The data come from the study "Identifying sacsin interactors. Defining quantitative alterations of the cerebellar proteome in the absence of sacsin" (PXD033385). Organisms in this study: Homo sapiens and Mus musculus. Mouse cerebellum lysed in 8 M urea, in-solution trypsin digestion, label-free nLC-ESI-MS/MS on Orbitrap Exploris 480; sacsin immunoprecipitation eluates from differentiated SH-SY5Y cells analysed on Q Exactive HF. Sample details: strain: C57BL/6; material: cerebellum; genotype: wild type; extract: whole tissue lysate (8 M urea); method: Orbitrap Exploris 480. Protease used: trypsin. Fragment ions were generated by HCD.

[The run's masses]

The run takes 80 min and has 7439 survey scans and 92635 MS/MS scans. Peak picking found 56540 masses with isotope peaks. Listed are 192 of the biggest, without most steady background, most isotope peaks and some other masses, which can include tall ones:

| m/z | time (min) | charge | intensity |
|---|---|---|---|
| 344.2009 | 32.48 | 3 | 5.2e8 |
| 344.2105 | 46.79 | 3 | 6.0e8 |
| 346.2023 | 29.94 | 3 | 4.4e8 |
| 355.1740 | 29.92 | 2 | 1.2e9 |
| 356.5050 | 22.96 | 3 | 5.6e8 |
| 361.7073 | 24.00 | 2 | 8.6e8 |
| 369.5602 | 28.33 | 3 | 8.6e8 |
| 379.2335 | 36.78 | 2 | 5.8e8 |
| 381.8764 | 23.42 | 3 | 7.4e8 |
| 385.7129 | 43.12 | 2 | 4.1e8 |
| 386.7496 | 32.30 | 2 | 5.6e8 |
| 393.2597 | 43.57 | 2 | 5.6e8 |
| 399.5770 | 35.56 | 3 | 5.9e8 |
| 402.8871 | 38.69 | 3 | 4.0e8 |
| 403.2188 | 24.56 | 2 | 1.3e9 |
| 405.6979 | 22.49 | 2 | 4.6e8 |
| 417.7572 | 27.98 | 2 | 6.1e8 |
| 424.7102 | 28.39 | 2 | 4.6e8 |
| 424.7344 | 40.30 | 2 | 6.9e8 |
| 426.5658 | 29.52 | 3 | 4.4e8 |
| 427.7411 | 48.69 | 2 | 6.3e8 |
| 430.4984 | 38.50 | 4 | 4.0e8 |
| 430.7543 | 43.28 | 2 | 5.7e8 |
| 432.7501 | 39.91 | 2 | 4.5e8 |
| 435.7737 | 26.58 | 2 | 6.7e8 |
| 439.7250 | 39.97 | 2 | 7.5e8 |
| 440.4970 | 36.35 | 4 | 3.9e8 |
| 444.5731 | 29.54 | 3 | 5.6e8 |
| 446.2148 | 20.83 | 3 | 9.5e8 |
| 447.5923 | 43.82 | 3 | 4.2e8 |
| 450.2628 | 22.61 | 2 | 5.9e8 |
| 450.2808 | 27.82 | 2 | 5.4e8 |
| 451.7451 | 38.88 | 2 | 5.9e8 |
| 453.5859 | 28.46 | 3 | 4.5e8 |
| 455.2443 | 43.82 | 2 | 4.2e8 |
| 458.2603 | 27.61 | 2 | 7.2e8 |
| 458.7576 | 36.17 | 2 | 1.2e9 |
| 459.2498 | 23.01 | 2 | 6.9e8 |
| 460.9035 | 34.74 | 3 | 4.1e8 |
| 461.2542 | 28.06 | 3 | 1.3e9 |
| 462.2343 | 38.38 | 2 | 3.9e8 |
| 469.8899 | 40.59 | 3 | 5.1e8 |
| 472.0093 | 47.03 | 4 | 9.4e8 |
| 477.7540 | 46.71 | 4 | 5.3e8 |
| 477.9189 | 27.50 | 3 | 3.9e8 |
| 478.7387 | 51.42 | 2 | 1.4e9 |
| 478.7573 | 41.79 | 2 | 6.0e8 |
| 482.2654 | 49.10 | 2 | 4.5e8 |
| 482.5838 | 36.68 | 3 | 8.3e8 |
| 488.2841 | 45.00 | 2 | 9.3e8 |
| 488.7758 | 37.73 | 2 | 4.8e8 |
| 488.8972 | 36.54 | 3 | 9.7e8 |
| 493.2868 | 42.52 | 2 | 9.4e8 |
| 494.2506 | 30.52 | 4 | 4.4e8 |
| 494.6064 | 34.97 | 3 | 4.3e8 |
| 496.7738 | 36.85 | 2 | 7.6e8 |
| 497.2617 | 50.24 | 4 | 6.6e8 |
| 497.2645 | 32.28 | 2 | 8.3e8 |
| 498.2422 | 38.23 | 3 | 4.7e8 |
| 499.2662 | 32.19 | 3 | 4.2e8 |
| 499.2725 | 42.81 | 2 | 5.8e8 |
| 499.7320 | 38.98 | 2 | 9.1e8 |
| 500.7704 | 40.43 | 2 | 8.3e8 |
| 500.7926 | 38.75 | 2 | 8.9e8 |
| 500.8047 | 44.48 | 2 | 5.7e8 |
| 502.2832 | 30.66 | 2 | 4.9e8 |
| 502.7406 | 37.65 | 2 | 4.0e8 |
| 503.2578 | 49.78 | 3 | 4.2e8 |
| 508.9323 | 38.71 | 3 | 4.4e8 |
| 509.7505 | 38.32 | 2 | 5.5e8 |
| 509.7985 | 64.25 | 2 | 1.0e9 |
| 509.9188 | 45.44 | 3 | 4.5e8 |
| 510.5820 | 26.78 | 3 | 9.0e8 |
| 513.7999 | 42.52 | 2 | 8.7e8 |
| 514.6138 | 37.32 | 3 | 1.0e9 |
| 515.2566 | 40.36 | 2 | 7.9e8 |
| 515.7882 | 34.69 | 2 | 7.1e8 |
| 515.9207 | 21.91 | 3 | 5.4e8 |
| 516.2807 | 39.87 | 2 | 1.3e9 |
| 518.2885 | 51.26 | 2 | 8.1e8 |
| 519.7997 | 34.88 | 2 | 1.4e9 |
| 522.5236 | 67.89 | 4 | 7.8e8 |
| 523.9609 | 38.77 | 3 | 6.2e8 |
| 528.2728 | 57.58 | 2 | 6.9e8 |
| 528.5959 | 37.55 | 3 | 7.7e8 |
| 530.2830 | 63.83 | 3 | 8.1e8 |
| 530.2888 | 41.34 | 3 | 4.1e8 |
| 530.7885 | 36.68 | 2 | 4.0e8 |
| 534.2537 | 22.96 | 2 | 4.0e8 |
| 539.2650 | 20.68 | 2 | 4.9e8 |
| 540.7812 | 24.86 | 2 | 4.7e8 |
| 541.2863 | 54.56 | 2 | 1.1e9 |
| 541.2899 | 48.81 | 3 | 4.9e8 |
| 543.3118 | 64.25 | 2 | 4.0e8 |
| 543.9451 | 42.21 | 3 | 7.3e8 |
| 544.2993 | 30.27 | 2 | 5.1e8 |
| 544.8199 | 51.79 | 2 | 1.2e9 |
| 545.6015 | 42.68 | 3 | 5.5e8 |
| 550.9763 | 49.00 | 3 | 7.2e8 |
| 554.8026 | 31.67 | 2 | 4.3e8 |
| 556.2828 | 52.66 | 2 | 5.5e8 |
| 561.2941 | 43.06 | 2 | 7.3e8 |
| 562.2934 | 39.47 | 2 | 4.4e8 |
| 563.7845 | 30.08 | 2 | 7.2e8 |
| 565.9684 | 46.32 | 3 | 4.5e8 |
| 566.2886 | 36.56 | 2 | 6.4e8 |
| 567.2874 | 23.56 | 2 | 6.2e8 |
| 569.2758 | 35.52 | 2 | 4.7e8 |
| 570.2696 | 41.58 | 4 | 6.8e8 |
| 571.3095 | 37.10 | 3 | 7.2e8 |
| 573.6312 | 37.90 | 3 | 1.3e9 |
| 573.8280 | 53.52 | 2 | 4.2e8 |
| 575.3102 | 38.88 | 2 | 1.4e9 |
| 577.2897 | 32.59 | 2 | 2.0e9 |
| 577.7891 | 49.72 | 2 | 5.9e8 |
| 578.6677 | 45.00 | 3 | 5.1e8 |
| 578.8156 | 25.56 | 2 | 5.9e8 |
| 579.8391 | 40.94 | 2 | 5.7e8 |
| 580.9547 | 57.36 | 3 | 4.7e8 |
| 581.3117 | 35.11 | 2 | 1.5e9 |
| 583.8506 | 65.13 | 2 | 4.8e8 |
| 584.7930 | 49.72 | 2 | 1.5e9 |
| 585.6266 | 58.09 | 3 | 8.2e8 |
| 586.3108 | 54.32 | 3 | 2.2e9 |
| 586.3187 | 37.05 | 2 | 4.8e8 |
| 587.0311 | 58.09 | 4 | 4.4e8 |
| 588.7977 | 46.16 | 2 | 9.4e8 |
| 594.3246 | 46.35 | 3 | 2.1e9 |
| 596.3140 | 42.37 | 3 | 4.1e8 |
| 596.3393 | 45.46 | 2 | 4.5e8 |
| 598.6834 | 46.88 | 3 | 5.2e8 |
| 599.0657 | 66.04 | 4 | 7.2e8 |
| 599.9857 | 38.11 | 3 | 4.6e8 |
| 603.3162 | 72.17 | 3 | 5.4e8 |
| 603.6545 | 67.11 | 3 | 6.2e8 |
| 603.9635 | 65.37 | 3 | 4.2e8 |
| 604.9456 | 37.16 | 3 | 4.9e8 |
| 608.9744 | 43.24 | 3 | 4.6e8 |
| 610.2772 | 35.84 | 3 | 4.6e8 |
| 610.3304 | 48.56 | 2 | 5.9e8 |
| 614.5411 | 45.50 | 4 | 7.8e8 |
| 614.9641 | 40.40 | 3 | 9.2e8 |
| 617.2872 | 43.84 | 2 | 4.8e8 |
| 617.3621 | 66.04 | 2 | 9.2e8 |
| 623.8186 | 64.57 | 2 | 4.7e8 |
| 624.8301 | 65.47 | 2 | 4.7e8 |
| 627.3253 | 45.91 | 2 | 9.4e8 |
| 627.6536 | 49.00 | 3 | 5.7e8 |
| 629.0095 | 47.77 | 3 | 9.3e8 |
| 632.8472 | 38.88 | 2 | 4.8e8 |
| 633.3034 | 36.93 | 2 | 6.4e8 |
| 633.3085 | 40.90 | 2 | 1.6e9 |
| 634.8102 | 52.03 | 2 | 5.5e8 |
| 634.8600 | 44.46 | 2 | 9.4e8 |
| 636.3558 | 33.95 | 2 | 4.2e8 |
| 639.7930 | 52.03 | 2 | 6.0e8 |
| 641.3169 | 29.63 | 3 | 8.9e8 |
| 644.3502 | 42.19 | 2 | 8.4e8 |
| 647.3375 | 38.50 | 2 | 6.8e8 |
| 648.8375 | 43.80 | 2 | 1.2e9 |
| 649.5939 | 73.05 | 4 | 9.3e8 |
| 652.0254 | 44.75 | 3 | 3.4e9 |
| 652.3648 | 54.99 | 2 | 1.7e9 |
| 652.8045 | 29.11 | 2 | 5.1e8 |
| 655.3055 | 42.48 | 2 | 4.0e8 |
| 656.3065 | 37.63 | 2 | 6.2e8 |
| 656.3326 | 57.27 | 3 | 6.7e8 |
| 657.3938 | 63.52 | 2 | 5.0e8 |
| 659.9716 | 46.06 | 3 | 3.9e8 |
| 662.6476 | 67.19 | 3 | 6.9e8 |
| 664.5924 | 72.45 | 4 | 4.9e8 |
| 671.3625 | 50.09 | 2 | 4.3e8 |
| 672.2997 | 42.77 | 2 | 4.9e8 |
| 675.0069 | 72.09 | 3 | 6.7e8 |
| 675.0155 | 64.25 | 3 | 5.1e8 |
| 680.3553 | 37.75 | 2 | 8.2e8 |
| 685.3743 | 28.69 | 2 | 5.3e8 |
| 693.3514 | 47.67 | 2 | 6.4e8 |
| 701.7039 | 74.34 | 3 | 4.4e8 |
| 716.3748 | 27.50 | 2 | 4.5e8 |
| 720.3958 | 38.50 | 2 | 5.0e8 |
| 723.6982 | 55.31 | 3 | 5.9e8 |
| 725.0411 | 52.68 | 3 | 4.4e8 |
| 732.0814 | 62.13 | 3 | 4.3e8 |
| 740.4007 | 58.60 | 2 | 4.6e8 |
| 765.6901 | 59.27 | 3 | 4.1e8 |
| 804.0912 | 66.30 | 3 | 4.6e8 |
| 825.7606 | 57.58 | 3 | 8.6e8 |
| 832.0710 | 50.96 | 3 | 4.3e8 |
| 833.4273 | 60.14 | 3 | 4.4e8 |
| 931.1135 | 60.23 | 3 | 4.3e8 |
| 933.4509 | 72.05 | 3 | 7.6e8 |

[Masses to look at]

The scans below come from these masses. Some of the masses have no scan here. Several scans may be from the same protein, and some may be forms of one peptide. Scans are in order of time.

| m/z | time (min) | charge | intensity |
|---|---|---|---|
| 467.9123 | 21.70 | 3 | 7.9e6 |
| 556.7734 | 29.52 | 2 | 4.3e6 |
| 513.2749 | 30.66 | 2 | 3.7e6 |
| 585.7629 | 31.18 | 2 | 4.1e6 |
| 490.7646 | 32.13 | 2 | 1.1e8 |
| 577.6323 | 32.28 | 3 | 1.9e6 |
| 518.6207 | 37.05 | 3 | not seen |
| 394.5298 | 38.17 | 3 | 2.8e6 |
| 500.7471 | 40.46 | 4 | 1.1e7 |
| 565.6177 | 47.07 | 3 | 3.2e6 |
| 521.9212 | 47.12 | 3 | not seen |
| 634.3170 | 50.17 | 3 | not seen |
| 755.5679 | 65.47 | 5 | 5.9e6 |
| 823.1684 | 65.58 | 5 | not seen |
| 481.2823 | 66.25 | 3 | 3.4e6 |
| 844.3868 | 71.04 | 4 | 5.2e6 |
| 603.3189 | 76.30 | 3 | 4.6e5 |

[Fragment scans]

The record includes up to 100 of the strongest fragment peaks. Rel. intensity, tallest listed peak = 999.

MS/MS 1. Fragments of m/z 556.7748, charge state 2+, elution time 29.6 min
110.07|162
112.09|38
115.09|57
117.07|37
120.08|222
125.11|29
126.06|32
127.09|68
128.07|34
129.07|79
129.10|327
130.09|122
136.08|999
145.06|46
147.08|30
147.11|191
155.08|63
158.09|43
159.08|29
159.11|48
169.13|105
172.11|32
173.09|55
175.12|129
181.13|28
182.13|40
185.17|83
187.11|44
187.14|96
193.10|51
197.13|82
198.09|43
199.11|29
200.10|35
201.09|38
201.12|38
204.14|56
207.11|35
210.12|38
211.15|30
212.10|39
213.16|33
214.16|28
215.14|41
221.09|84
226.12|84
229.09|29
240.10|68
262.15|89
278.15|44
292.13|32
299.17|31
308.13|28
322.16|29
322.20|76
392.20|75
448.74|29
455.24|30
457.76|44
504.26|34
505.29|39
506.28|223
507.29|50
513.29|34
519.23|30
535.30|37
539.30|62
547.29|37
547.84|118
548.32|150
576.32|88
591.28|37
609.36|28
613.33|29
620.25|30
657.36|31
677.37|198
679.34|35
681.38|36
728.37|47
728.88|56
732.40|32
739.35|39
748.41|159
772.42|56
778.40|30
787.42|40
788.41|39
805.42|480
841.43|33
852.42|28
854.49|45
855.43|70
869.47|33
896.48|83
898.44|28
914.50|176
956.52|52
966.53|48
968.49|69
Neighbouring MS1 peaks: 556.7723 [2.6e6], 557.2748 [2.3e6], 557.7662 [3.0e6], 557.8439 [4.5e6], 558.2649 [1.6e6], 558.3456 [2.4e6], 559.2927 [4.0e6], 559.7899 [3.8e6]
Fragment matches:
- y1 +K, 147.11
- y2 +M, 278.15
- y3 +N, 392.20
- y5 +AL, 576.32
- y6 +T, 677.37
- y7 +A, 748.41
- y8 +G, 805.42
- y9 +Y, 968.49
- b2 +SG, 145.06
- b3 +Y, 308.13
- y1-H2O, 129.10
- y1-NH3, 130.09
- y8-H2O, 787.42
- b6-H2O, 519.23
- a2, 117.07
- internal-YGA, 292.13
- internal-ALN, 299.17
- Imm-Y, 136.08
Call: SGYGATALNMK
Est. probability: 0.99
Could also be: none found
Source protein: NAD(P)H oxidoreductase RTN4IP1, mitochondrial (Rtn4ip1, Q924D0)

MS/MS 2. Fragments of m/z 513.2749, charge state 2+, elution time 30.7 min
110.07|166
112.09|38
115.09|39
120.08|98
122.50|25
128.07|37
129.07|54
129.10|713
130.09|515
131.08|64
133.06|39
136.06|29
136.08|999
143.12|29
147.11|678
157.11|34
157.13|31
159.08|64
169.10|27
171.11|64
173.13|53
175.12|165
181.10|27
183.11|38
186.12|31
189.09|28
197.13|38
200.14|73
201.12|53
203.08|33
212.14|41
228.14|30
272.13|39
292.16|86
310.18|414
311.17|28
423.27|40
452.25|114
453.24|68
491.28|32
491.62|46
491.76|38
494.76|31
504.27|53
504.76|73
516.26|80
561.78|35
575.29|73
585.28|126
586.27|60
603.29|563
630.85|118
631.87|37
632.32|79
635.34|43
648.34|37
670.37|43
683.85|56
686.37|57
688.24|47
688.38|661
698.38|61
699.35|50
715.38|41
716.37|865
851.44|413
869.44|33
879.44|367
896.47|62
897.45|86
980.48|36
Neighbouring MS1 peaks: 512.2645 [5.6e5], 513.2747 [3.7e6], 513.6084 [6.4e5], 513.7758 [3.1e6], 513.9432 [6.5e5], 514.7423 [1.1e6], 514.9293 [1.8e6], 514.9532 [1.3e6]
Fragment matches:
- y1 +K, 147.11
- y2 +Y, 310.18
- y7, 869.44
- b2 +RD, 272.13
- b4 +IM, 516.26
- b5 +S, 603.29
- b6 +I, 716.37
- b7 +Y, 879.44
- y1-H2O, 129.10
- y1-NH3, 130.09
- y2-H2O, 292.16
- b5-H2O, 585.28
- b5-NH3, 586.27
- b6-NH3, 699.35
- a5, 575.29
- a6, 688.38
- a7, 851.44
- precursor-H2O++, 504.27
- precursor-NH3++, 504.76
- internal-SI-CO, 173.13
- internal-SI-H2O, 183.11
- internal-SI, 201.12
- Imm-R-NH3, 112.09
- Imm-Y, 136.08
Call: RDIMSIYK
Est. probability: 0.98
Could also be: none found
Source protein: Ubiquitin-conjugating enzyme E2 Z (Ube2z, Q3UE37)

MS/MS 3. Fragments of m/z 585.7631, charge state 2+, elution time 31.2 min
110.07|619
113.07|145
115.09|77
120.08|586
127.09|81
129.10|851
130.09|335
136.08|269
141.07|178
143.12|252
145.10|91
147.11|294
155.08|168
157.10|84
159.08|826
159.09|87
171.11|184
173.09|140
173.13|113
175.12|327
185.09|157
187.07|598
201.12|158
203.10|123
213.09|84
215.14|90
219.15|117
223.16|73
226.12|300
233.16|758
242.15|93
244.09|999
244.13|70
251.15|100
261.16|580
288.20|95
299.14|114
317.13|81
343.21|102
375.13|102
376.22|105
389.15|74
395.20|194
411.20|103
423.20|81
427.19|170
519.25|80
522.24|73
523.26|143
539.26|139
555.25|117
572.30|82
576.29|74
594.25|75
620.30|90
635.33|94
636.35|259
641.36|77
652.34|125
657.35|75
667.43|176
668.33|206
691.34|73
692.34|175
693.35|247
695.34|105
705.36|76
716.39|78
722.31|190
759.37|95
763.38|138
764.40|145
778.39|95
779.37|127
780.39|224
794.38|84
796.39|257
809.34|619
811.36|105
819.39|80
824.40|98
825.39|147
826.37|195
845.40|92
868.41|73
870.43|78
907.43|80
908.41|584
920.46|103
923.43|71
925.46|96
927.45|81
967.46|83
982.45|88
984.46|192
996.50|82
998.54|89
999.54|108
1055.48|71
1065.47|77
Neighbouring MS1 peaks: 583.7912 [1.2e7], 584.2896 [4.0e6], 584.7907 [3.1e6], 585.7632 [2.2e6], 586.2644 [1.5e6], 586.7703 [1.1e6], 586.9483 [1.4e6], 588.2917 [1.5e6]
Fragment matches: -
Call: unidentified

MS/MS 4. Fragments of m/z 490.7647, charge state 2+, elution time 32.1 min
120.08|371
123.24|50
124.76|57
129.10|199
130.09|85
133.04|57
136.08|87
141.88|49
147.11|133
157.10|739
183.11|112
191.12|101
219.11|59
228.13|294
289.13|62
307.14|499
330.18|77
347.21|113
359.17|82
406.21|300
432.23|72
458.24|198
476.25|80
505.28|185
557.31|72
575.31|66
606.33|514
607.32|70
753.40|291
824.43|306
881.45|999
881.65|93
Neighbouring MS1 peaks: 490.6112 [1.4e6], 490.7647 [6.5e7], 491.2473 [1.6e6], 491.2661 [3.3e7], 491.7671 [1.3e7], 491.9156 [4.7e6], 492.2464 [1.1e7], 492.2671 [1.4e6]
Fragment matches:
- y1 +K, 147.11
- y2 +C(+57.02), 307.14
- y3 +V, 406.21
- y4 +V, 505.28
- y5 +T, 606.33
- y6 +F, 753.40
- y7 +A, 824.43
- y8 +G, 881.45
- b2 +VG, 157.10
- b3 +A, 228.13
- b5 +FT, 476.25
- b6 +V, 575.31
- y1-NH3, 130.09
- y8-H2O++, 432.23
- b5-H2O, 458.24
- b6-H2O, 557.31
- a2, 129.10
- internal-AF-CO, 191.12
- internal-AF, 219.11
- internal-VVC(+57.02), 359.17
- Imm-F, 120.08
- Imm-C(cam), 133.04
Call: VGAFTVVC(+57.02)K
Est. probability: 0.99
Could also be: none found
Source protein: Aspartate aminotransferase, mitochondrial (Got2, P05202)

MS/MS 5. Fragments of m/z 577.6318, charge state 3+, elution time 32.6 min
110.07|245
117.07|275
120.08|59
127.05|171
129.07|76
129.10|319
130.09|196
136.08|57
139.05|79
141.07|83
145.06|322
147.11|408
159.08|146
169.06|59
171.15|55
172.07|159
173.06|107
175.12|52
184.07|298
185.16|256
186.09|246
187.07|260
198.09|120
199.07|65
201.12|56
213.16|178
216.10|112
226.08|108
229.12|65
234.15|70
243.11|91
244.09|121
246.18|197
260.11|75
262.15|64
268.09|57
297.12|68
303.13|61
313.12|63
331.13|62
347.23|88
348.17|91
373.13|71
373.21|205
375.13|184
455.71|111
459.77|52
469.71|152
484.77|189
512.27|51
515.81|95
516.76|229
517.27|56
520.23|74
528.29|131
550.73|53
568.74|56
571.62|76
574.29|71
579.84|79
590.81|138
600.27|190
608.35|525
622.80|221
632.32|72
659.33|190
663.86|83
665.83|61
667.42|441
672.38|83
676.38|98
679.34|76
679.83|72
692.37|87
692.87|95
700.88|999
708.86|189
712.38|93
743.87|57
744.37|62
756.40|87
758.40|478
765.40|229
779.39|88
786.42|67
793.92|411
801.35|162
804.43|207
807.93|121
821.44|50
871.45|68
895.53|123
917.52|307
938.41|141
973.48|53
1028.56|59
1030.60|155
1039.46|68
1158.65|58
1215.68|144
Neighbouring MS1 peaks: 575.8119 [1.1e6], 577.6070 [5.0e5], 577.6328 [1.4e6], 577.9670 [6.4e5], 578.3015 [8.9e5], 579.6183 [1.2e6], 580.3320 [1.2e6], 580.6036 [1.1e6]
Fragment matches:
- y1 +K, 147.11
- y3 +PE, 373.21
- y5 +RF, 676.38
- y6 +Q, 804.43
- y7 +L, 917.52
- y8 +I, 1030.60
- y8++, 515.81
- y9 +Q, 1158.65
- y9++, 579.84
- y10 +G, 1215.68
- y10++, 608.35
- y11++ +Q, 672.38
- y12++ +G, 700.88
- y13++ +E, 765.40
- y14++ +G, 793.92
- b2 +GS, 145.06
- b4 +GE, 331.13
- y1-H2O, 129.10
- y1-NH3, 130.09
- y6-H2O, 786.42
- y11-NH3++, 663.86
- y12-NH3++, 692.37
- y13-H2O++, 756.40
- b2-H2O, 127.05
- b3-H2O, 184.07
- b4-H2O, 313.12
- a2, 117.07
- a4, 303.13
- precursor-H2O+++, 571.62
- internal-GE-CO, 159.08
- internal-GE-H2O, 169.06
- internal-GQ, 186.09
- internal-GE, 187.07
- internal-GEG-H2O, 226.08
- internal-GQG, 243.11
- internal-GEG, 244.09
- Imm-F, 120.08
- y12-NH3++ 13C, 692.87
Call: GSGEGQGQILQRFPEK
Est. probability: 0.99
Could also be: none found
Source protein: Myotubularin-related protein 5 (Sbf1, Q6ZPE2)

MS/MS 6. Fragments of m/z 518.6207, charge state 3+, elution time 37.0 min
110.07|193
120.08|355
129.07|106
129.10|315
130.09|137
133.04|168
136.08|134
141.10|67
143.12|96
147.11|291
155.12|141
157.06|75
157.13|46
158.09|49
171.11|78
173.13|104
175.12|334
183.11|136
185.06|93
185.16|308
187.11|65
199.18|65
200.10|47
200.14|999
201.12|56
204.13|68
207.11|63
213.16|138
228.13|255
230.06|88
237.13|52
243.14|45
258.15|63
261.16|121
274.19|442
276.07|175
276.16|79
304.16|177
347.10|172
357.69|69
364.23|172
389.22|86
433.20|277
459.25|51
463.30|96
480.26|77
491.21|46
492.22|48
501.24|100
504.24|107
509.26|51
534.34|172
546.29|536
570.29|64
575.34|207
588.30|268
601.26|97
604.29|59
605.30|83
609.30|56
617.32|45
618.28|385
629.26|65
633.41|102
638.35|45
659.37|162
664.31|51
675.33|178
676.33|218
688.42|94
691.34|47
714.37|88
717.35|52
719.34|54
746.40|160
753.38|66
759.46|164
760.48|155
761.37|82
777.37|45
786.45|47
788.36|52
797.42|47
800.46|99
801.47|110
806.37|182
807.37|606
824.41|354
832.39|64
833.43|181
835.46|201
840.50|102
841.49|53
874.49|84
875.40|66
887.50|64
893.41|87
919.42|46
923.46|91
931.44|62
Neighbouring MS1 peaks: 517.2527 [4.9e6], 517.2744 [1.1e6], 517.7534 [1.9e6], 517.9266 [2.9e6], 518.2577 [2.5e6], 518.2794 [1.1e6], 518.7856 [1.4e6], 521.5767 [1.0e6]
Fragment matches:
- y1 +R, 175.12
- y4 +AFS, 480.26
- y5 +H, 617.32
- y6 +P, 714.37
- y6++, 357.69
- b4, 501.24
- b7 +LLL, 840.50
- y1-NH3, 158.09
- b11-NH3++, 638.35
- Imm-H, 110.07
- Imm-F, 120.08
Call: ETNRLLLPHAFSR
Est. probability: 0.90
Could also be: none found
Source protein: Proline-rich protein PRCC (PRCC, Q92733, Homo sapiens)
Likely interfering peptide: C(+57.02)DAISVLEK [z=2] - y1 147.11, b2 276.07, y2 276.16, b3 347.10, y5 575.34, y6 688.42, y7 759.46, y8 874.49

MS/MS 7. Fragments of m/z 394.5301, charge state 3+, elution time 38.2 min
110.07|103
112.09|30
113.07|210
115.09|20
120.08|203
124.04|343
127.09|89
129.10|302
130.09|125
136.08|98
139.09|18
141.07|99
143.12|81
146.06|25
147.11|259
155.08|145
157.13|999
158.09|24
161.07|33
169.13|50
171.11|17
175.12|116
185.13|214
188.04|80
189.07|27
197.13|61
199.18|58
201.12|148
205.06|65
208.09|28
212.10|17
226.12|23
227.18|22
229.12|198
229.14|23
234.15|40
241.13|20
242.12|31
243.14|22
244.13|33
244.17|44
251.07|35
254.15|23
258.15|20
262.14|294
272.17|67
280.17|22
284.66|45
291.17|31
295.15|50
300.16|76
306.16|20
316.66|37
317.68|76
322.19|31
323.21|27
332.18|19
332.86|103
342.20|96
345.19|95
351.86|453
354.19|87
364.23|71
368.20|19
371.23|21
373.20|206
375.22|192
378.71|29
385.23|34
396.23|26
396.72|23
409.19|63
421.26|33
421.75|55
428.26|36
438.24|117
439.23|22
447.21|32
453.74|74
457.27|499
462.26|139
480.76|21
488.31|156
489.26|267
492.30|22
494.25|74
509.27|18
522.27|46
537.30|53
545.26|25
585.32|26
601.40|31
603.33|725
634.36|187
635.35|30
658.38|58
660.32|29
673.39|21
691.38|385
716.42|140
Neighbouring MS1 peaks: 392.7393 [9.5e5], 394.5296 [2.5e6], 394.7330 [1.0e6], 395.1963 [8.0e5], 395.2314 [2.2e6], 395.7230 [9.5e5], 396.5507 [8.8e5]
Fragment matches:
- y1 +R, 175.12
- y3 +SM(+15.99), 409.19
- y4 +I, 522.27
- y5 +I, 635.35
- y6++ +R, 396.23
- y7++ +D, 453.74
- y8++ +A, 489.26
- b2 +GM(+15.99), 205.06
- b6, 660.32
- y1-NH3, 158.09
- y3-CH4SO, 345.19
- y6-CH4SO++, 364.23
- y7-CH4SO++, 421.75
- y8-CH4SO++, 457.27
- y8-NH3++, 480.76
- b2-CH4SO, 141.07
- precursor-CH4SO+++, 373.20
- Imm-R-NH3, 112.09
Call: GM(+15.99)ADRIISM(+15.99)R
Est. probability: 0.90
Could also be: none found
Source protein: Aspartate aminotransferase, mitochondrial (Got2, P05202)

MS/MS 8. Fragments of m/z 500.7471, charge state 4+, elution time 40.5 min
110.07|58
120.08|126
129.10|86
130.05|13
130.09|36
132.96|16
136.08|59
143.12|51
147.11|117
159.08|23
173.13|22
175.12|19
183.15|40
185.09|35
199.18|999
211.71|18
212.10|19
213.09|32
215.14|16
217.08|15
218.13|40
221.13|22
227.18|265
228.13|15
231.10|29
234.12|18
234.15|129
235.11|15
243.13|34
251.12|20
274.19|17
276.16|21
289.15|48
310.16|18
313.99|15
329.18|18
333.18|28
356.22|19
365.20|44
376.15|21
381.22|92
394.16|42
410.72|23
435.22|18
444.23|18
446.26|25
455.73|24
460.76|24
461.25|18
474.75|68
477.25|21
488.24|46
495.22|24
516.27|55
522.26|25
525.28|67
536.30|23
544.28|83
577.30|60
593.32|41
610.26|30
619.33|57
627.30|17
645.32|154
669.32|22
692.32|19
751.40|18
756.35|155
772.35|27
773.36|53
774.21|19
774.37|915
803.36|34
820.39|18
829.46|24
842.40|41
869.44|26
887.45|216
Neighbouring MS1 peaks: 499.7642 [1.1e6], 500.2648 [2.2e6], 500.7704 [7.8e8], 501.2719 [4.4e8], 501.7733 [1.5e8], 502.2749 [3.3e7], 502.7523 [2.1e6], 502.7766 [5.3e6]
Fragment matches:
- y1 +K, 147.11
- y2 +E, 276.16
- y3 +G, 333.18
- y5 +PF, 577.30
- y5++, 289.15
- y6 +D, 692.32
- y7 +Q, 820.39
- b7++, 410.72
- b8++ +Q, 474.75
- b9++ +T, 525.28
- y1-H2O, 129.10
- y1-NH3, 130.09
- y7-NH3, 803.36
- b9-H2O++, 516.27
- Imm-H, 110.07
- Imm-F, 120.08
Call: DRLHLQGQTMQDPFGEK
Est. probability: 0.90
Could also be: none found
Source protein: Ubiquitin-conjugating enzyme E2 Z (Ube2z, Q3UE37)
Likely interfering peptide: LIETYFSK [z=2] - b2 227.18, y2 234.15, b3 356.22, y3 381.22, y4 544.28, y5 645.32, y6 774.37, y7 887.45

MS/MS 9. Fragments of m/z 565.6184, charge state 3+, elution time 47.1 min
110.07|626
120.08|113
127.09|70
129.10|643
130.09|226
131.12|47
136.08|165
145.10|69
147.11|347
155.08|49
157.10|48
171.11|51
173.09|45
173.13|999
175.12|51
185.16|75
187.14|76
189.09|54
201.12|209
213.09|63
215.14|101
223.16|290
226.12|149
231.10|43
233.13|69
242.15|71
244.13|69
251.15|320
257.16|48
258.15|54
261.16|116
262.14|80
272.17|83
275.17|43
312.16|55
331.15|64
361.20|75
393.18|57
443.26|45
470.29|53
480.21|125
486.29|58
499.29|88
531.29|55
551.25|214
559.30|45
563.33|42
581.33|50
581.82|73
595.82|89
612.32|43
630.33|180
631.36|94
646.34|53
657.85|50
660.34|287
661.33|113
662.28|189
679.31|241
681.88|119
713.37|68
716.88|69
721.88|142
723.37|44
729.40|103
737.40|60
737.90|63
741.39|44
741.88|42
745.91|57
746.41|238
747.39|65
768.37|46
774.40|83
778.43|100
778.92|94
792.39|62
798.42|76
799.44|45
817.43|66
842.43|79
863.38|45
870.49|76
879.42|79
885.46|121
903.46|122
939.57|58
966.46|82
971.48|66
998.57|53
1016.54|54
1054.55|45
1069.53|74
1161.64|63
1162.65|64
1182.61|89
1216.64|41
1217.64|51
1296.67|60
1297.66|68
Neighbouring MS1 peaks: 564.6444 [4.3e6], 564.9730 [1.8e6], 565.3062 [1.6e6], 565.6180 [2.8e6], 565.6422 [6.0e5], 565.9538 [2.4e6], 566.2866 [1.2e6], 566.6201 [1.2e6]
Fragment matches:
- y1 +K, 147.11
- y2 +D, 262.14
- y3 +M, 393.18
- y4 +S, 480.21
- y5 +A, 551.25
- y6 +Q, 679.31
- y7 +I, 792.39
- y8 +S, 879.42
- y9 +S, 966.46
- b4, 499.29
- b5 +M, 630.33
- b6 +V, 729.40
- b8 +SS, 903.46
- b9 +I, 1016.54
- y1-H2O, 129.10
- y1-NH3, 130.09
- y2-H2O, 244.13
- y6-NH3, 662.28
- y6-H2O++, 331.15
- b5-H2O, 612.32
- b7-H2O, 798.42
Call: KLQEMVSSIQASMDK
Est. probability: 0.99
Could also be: none found
Source protein: Deubiquitinating protein VCPIP1 (Vcpip1, Q8CDG3)

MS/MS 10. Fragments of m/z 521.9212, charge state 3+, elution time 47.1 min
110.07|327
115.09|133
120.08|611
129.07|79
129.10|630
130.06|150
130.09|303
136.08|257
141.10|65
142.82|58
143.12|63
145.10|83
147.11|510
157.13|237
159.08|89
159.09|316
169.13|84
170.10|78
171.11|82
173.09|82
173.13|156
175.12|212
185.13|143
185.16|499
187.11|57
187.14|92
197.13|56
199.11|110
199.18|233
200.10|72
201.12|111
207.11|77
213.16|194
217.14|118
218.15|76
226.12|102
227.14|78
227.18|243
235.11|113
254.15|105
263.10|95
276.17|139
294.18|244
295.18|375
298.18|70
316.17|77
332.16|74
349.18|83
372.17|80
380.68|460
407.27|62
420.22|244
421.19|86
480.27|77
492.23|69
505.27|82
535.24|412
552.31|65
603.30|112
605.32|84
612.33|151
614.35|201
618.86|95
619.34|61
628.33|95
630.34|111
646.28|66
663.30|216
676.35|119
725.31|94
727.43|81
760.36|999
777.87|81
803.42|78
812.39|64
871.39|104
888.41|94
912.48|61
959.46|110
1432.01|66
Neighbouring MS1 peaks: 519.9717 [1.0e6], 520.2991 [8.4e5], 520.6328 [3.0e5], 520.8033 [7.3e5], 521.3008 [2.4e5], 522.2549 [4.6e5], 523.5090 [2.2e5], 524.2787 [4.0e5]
Fragment matches:
- y1 +R, 175.12
- y3 +SS, 349.18
- y4 +A, 420.22
- y5 +D, 535.24
- y6 +Q, 663.30
- y6++, 332.16
- y7 +P, 760.36
- y7++, 380.68
- y8 +Q, 888.41
- y9 +A, 959.46
- b2 +LA, 185.13
- b6, 676.35
- y6-NH3, 646.28
- y7-NH3++, 372.17
- y8-NH3, 871.39
- b3-H2O, 254.15
- a2, 157.13
- internal-SFW, 421.19
- Imm-F, 120.08
- Imm-W, 159.09
Call: LASFWAQPQDASSR
Est. probability: 0.99
Could also be: none found
Source protein: Acylglycerol kinase, mitochondrial (Agk, Q9ESW4)

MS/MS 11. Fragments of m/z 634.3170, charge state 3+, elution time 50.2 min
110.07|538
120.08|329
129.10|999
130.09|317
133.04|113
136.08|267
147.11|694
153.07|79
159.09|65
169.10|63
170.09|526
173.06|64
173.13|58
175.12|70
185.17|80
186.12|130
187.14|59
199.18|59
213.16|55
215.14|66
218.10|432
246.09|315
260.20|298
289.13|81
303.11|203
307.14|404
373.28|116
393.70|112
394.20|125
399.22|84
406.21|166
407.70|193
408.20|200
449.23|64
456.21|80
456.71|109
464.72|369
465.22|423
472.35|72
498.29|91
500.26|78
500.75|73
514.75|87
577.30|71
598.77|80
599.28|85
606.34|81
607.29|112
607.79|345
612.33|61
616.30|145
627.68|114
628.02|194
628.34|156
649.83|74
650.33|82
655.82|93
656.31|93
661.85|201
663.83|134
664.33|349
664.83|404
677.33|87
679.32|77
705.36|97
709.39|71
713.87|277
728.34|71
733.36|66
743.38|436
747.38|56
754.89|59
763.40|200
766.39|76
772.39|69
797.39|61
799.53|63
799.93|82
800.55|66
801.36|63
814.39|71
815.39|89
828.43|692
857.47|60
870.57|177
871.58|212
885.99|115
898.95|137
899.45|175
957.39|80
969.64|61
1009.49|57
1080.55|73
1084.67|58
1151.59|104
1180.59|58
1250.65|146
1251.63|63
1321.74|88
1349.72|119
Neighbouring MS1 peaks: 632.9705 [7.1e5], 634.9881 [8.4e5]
Compared with scan 4, this peptide measures about 920.41 Da heavier. Recurring here: that scan's y1, y2 and y3.
Fragment matches:
- y1 +K, 147.11
- y2 +C(+57.02), 307.14
- y3 +V, 406.21
- y12++, 661.85
- y13++ +Y, 743.38
- y14++ +L, 799.93
- y15++ +G, 828.43
- b2 +NM, 246.09
- b3 +G, 303.11
- y1-H2O, 129.10
- y1-NH3, 130.09
- y2-H2O, 289.13
- a2, 218.10
- internal-MGLY, 465.22
- Imm-F, 120.08
- Imm-C(cam), 133.04
- Imm-Y, 136.08
Call: NMGLYGERVGAFTVVC(+57.02)K
Est. probability: 0.99
Could also be: none found
Source protein: Aspartate aminotransferase, mitochondrial (Got2, P05202)

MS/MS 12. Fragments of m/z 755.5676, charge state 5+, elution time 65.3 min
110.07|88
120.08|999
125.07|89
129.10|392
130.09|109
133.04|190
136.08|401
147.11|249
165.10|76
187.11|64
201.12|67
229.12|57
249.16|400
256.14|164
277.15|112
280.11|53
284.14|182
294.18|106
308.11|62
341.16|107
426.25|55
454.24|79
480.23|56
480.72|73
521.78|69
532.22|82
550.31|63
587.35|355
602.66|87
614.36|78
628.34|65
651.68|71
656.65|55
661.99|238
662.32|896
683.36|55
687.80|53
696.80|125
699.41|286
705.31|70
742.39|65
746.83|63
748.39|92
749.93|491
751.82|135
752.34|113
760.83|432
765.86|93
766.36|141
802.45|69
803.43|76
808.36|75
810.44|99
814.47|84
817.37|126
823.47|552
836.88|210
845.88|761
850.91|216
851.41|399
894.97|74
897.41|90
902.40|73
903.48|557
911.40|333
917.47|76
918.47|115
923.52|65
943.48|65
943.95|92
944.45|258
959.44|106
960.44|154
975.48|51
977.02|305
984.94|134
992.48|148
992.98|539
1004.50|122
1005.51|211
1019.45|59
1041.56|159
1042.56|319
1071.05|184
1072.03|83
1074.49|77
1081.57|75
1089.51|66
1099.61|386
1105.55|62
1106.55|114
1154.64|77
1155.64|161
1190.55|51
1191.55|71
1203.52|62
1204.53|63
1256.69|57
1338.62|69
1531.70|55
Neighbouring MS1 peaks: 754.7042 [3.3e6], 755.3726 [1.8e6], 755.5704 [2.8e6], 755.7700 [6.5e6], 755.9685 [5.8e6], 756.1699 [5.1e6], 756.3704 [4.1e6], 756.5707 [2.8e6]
Fragment matches:
- y1 +K, 147.11
- y6+++, 249.16
- y9 +PEQ, 1099.61
- y9++, 550.31
- y10++ +K, 614.36
- y12++ +GL, 699.41
- y13++ +T, 749.93
- y14++ +F, 823.47
- y15++ +C(+57.02), 903.48
- y15+++, 602.66
- y16++ +F, 977.02
- y16+++, 651.68
- y18++ +GM, 1071.05
- b9++, 532.22
- b12++ +ITD, 696.80
- b13++ +Q, 760.83
- b14++ +I, 817.37
- b15++ +G, 845.88
- b16++ +M, 911.40
- b17++ +F, 984.94
- y1-H2O, 129.10
- y1-NH3, 130.09
- y14-H2O++, 814.47
- y15-NH3++, 894.97
- b12-H2O++, 687.80
- b13-H2O++, 751.82
- b14-H2O++, 808.36
- b15-H2O++, 836.88
- b16-H2O++, 902.40
- internal-VE-CO, 201.12
- internal-VE, 229.12
- internal-FC(+57.02)-CO, 280.11
- internal-FC(+57.02), 308.11
- Imm-H, 110.07
- Imm-F, 120.08
- Imm-C(cam), 133.04
Call: EGSSHNWQHITDQIGMFC(+57.02)FTGLKPEQVERLTK
Est. probability: 0.90
Could also be: none found
Source protein: Aspartate aminotransferase, mitochondrial (Got2, P05202)

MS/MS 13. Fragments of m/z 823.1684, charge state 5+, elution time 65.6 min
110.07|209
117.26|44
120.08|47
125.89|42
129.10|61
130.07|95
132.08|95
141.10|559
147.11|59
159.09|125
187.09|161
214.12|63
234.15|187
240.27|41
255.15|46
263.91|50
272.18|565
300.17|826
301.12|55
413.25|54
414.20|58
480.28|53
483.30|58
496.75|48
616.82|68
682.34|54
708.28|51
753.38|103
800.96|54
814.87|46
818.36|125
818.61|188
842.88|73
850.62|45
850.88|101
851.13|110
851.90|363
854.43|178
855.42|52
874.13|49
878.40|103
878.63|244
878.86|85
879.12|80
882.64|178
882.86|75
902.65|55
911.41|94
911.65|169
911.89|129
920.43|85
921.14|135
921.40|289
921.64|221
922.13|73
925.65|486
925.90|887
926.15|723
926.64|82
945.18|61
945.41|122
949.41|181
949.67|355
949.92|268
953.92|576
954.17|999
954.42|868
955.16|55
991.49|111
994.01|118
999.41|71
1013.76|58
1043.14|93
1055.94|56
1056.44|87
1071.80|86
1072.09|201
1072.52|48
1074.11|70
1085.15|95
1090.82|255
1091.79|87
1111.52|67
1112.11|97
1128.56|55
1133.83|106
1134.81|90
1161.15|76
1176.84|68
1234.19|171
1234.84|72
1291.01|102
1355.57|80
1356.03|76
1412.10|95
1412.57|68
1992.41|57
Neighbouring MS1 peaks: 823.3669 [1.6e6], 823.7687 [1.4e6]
Fragment matches:
- y1 +K, 147.11
- y2 +S, 234.15
- y4 +FV, 480.28
- y6 +SD, 682.34
- y7 +A, 753.38
- y8 +T, 854.43
- y9 +H, 991.49
- y11++ +LQ, 616.82
- y16++, 920.43
- y27+++, 1071.80
- y28+++ +G, 1090.82
- y29+++ +E, 1133.83
- b2 +LW, 300.17
- b3 +L, 413.25
- b15++, 851.90
- y1-H2O, 129.10
- b15-H2O++, 842.88
- a2, 272.18
- internal-GDQ, 301.12
- internal-LGDQ, 414.20
- Imm-H, 110.07
- Imm-F, 120.08
- Imm-W, 159.09
Call: LWLGDQEGSSTADRWYDEYHPEEDLQHTASDFVSK
Est. probability: 0.90
Could also be: none found
Source protein: Peroxisomal targeting signal 1 receptor (Pex5, O09012)

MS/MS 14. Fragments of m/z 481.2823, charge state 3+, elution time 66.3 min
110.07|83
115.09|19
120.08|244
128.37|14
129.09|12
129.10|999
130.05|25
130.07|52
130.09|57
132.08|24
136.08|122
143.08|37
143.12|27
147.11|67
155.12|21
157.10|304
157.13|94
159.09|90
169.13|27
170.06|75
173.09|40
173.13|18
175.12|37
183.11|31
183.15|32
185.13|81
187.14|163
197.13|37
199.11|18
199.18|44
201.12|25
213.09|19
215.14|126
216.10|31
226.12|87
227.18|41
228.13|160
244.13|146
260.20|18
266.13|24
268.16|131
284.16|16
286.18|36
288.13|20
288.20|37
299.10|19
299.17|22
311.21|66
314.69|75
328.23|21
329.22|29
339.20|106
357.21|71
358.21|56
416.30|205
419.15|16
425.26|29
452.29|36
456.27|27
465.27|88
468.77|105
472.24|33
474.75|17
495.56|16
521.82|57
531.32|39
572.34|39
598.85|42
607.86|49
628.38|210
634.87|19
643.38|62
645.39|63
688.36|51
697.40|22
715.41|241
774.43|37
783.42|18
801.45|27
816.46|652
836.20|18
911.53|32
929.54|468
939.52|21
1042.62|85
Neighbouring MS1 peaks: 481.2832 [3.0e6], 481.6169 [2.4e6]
Fragment matches:
- y1 +K, 147.11
- y3 +LR, 416.30
- y4 +D, 531.32
- y5 +P, 628.38
- y5++, 314.69
- y6 +S, 715.41
- y6++, 358.21
- y7 +T, 816.46
- y8 +L, 929.54
- y8++, 465.27
- y9 +I, 1042.62
- y9++, 521.82
- y10++ +T, 572.34
- y11++ +A, 607.86
- y12++ +A, 643.38
- b1 +(+43.01)-I, 157.10
- b2 +A, 228.13
- b3 +A, 299.17
- y1-NH3, 130.09
- y6-H2O, 697.40
- y8-H2O++, 456.27
- y11-H2O++, 598.85
- a1, 129.10
- internal-AA-CO, 115.09
- internal-AA, 143.08
- internal-AT, 173.09
- internal-TI-CO, 187.14
- internal-TI-H2O, 197.13
- internal-IL-CO, 199.18
- internal-PD, 213.09
- internal-TI, 215.14
- internal-AAT-H2O, 226.12
- internal-IL, 227.18
- internal-AAT, 244.13
- internal-ATI-H2O, 268.16
- internal-ATI, 286.18
- internal-TIL, 328.23
- internal-AATI, 357.21
Call: (+43.01)-IAATILTSPDLRK
Est. probability: 0.85
Could also be: none found
Source protein: Aspartate aminotransferase, mitochondrial (Got2, P05202)

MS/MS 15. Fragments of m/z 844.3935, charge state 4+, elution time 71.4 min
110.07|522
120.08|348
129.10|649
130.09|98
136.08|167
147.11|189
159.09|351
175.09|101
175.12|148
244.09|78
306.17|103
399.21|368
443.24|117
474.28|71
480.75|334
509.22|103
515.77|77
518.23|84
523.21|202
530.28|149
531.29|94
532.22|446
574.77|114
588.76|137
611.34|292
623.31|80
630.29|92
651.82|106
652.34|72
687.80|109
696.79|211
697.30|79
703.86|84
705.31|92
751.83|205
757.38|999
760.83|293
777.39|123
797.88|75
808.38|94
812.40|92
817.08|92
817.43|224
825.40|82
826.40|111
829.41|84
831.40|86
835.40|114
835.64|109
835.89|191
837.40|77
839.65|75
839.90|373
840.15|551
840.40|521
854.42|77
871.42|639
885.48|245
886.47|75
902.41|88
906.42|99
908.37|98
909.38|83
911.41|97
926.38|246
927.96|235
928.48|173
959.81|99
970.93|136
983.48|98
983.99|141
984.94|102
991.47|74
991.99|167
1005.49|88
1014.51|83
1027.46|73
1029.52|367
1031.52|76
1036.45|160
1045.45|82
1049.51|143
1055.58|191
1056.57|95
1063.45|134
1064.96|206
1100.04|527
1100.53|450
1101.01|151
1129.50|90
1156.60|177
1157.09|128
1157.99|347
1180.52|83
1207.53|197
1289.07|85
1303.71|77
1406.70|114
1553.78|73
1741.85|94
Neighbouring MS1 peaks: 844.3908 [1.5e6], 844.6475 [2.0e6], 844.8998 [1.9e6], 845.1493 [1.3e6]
Relative to scan 12, this peptide measures about 399.26 Da lighter. Recurring here: scan 12's b9++, b12++, b13++, b16++ and b17++. Shifted by that mass, divided by the ion's charge: scan 12's y15++ to 703.86 (y12++ here), y16++ to 777.39 (y13++ here), y18++ to 871.42 (y15++ here).
Fragment matches:
- y1 +R, 175.12
- y4 +QVE, 531.29
- y6 +PE, 757.38
- y7 +K, 885.48
- y7++, 443.24
- y9 +GL, 1055.58
- y11 +FT, 1303.71
- y12 +C, 1406.70
- y12++, 703.86
- y13 +F, 1553.78
- y13++, 777.39
- y15 +GM, 1741.85
- y15++, 871.42
- y16++ +I, 927.96
- y17++ +Q, 991.99
- y18++ +D, 1049.51
- y19++ +T, 1100.04
- y21+++ +HI, 817.08
- y24+++ +NWQ, 959.81
- y25+++ +H, 1005.49
- y27++++ +SS, 797.88
- b8, 926.38
- b9 +H, 1063.45
- b9++, 532.22
- b10++ +I, 588.76
- b12++ +TD, 696.79
- b13++ +Q, 760.83
- b16++ +IGM, 911.41
- b17++ +F, 984.94
- b18++ +C, 1036.45
- b26+++, 991.47
- y17-NH3++, 983.48
- b8-H2O, 908.37
- b9-H2O++, 523.21
- b11-H2O++, 630.29
- b12-H2O++, 687.80
- b13-H2O++, 751.83
- b14-H2O++, 808.38
- b16-H2O++, 902.41
- precursor-H2O++++, 839.90
- precursor-NH3++++, 840.15
- internal-DQ, 244.09
- Imm-H, 110.07
- Imm-F, 120.08
- Imm-W, 159.09
- precursor-NH3++++ 13C, 840.40
Call: EGSSHNWQHITDQIGMFCFTGLKPEQVER
Est. probability: 0.99
Could also be: none found
Source protein: Aspartate aminotransferase, mitochondrial (Got2, P05202)

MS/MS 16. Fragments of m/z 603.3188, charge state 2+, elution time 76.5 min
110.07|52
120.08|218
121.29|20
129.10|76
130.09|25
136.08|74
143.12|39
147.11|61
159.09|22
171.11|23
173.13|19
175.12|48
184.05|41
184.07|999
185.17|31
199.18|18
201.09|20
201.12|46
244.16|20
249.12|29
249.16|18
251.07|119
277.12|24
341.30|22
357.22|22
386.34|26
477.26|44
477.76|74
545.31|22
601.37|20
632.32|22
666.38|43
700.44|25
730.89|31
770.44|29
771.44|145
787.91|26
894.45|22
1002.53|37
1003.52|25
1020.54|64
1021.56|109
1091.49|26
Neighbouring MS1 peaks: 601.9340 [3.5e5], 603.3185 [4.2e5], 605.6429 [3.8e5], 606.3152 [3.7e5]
Fragment matches: -
Call: unassigned

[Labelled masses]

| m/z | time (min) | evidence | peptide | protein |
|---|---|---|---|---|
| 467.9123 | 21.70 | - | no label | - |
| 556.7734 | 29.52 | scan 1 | SGYGATALNMK | Rtn4ip1 |
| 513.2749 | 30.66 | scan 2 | RDIMSIYK | Ube2z |
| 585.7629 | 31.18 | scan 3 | no label | - |
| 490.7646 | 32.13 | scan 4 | VGAFTVVC(+57.02)K | Got2 |
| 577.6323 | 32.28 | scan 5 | GSGEGQGQILQRFPEK | Sbf1 |
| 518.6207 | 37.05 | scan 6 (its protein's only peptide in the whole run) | ETNRLLLPHAFSR | PRCC (rests on one peptide) |
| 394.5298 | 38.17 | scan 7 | GM(+15.99)ADRIISM(+15.99)R | Got2 |
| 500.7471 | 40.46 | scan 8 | DRLHLQGQTMQDPFGEK | Ube2z |
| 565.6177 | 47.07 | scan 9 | KLQEMVSSIQASMDK | Vcpip1 |
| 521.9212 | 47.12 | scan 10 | LASFWAQPQDASSR | Agk |
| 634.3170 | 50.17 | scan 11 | NMGLYGERVGAFTVVC(+57.02)K | Got2 |
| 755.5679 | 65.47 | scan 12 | EGSSHNWQHITDQIGMFC(+57.02)FTGLKPEQVERLTK | Got2 |
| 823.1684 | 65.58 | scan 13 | LWLGDQEGSSTADRWYDEYHPEEDLQHTASDFVSK | Pex5 |
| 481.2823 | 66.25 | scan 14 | (+43.01)-IAATILTSPDLRK | Got2 |
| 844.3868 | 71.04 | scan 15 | EGSSHNWQHITDQIGMFCFTGLKPEQVER | Got2 |
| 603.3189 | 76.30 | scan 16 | no label | - |

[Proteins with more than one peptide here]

- Scans 2 and 8: 2 peptides of Ubiquitin-conjugating enzyme E2 Z (Ube2z, Q3UE37). These scans cover residues 108-115 and 290-306 of its 356 residues.
- Scans 4, 7, 11, 12, 14 and 15: 6 peptides of Aspartate aminotransferase, mitochondrial (Got2, P05202). These scans cover residues 280-296, 326-338, 346-355 and 365-396 of its 430 residues.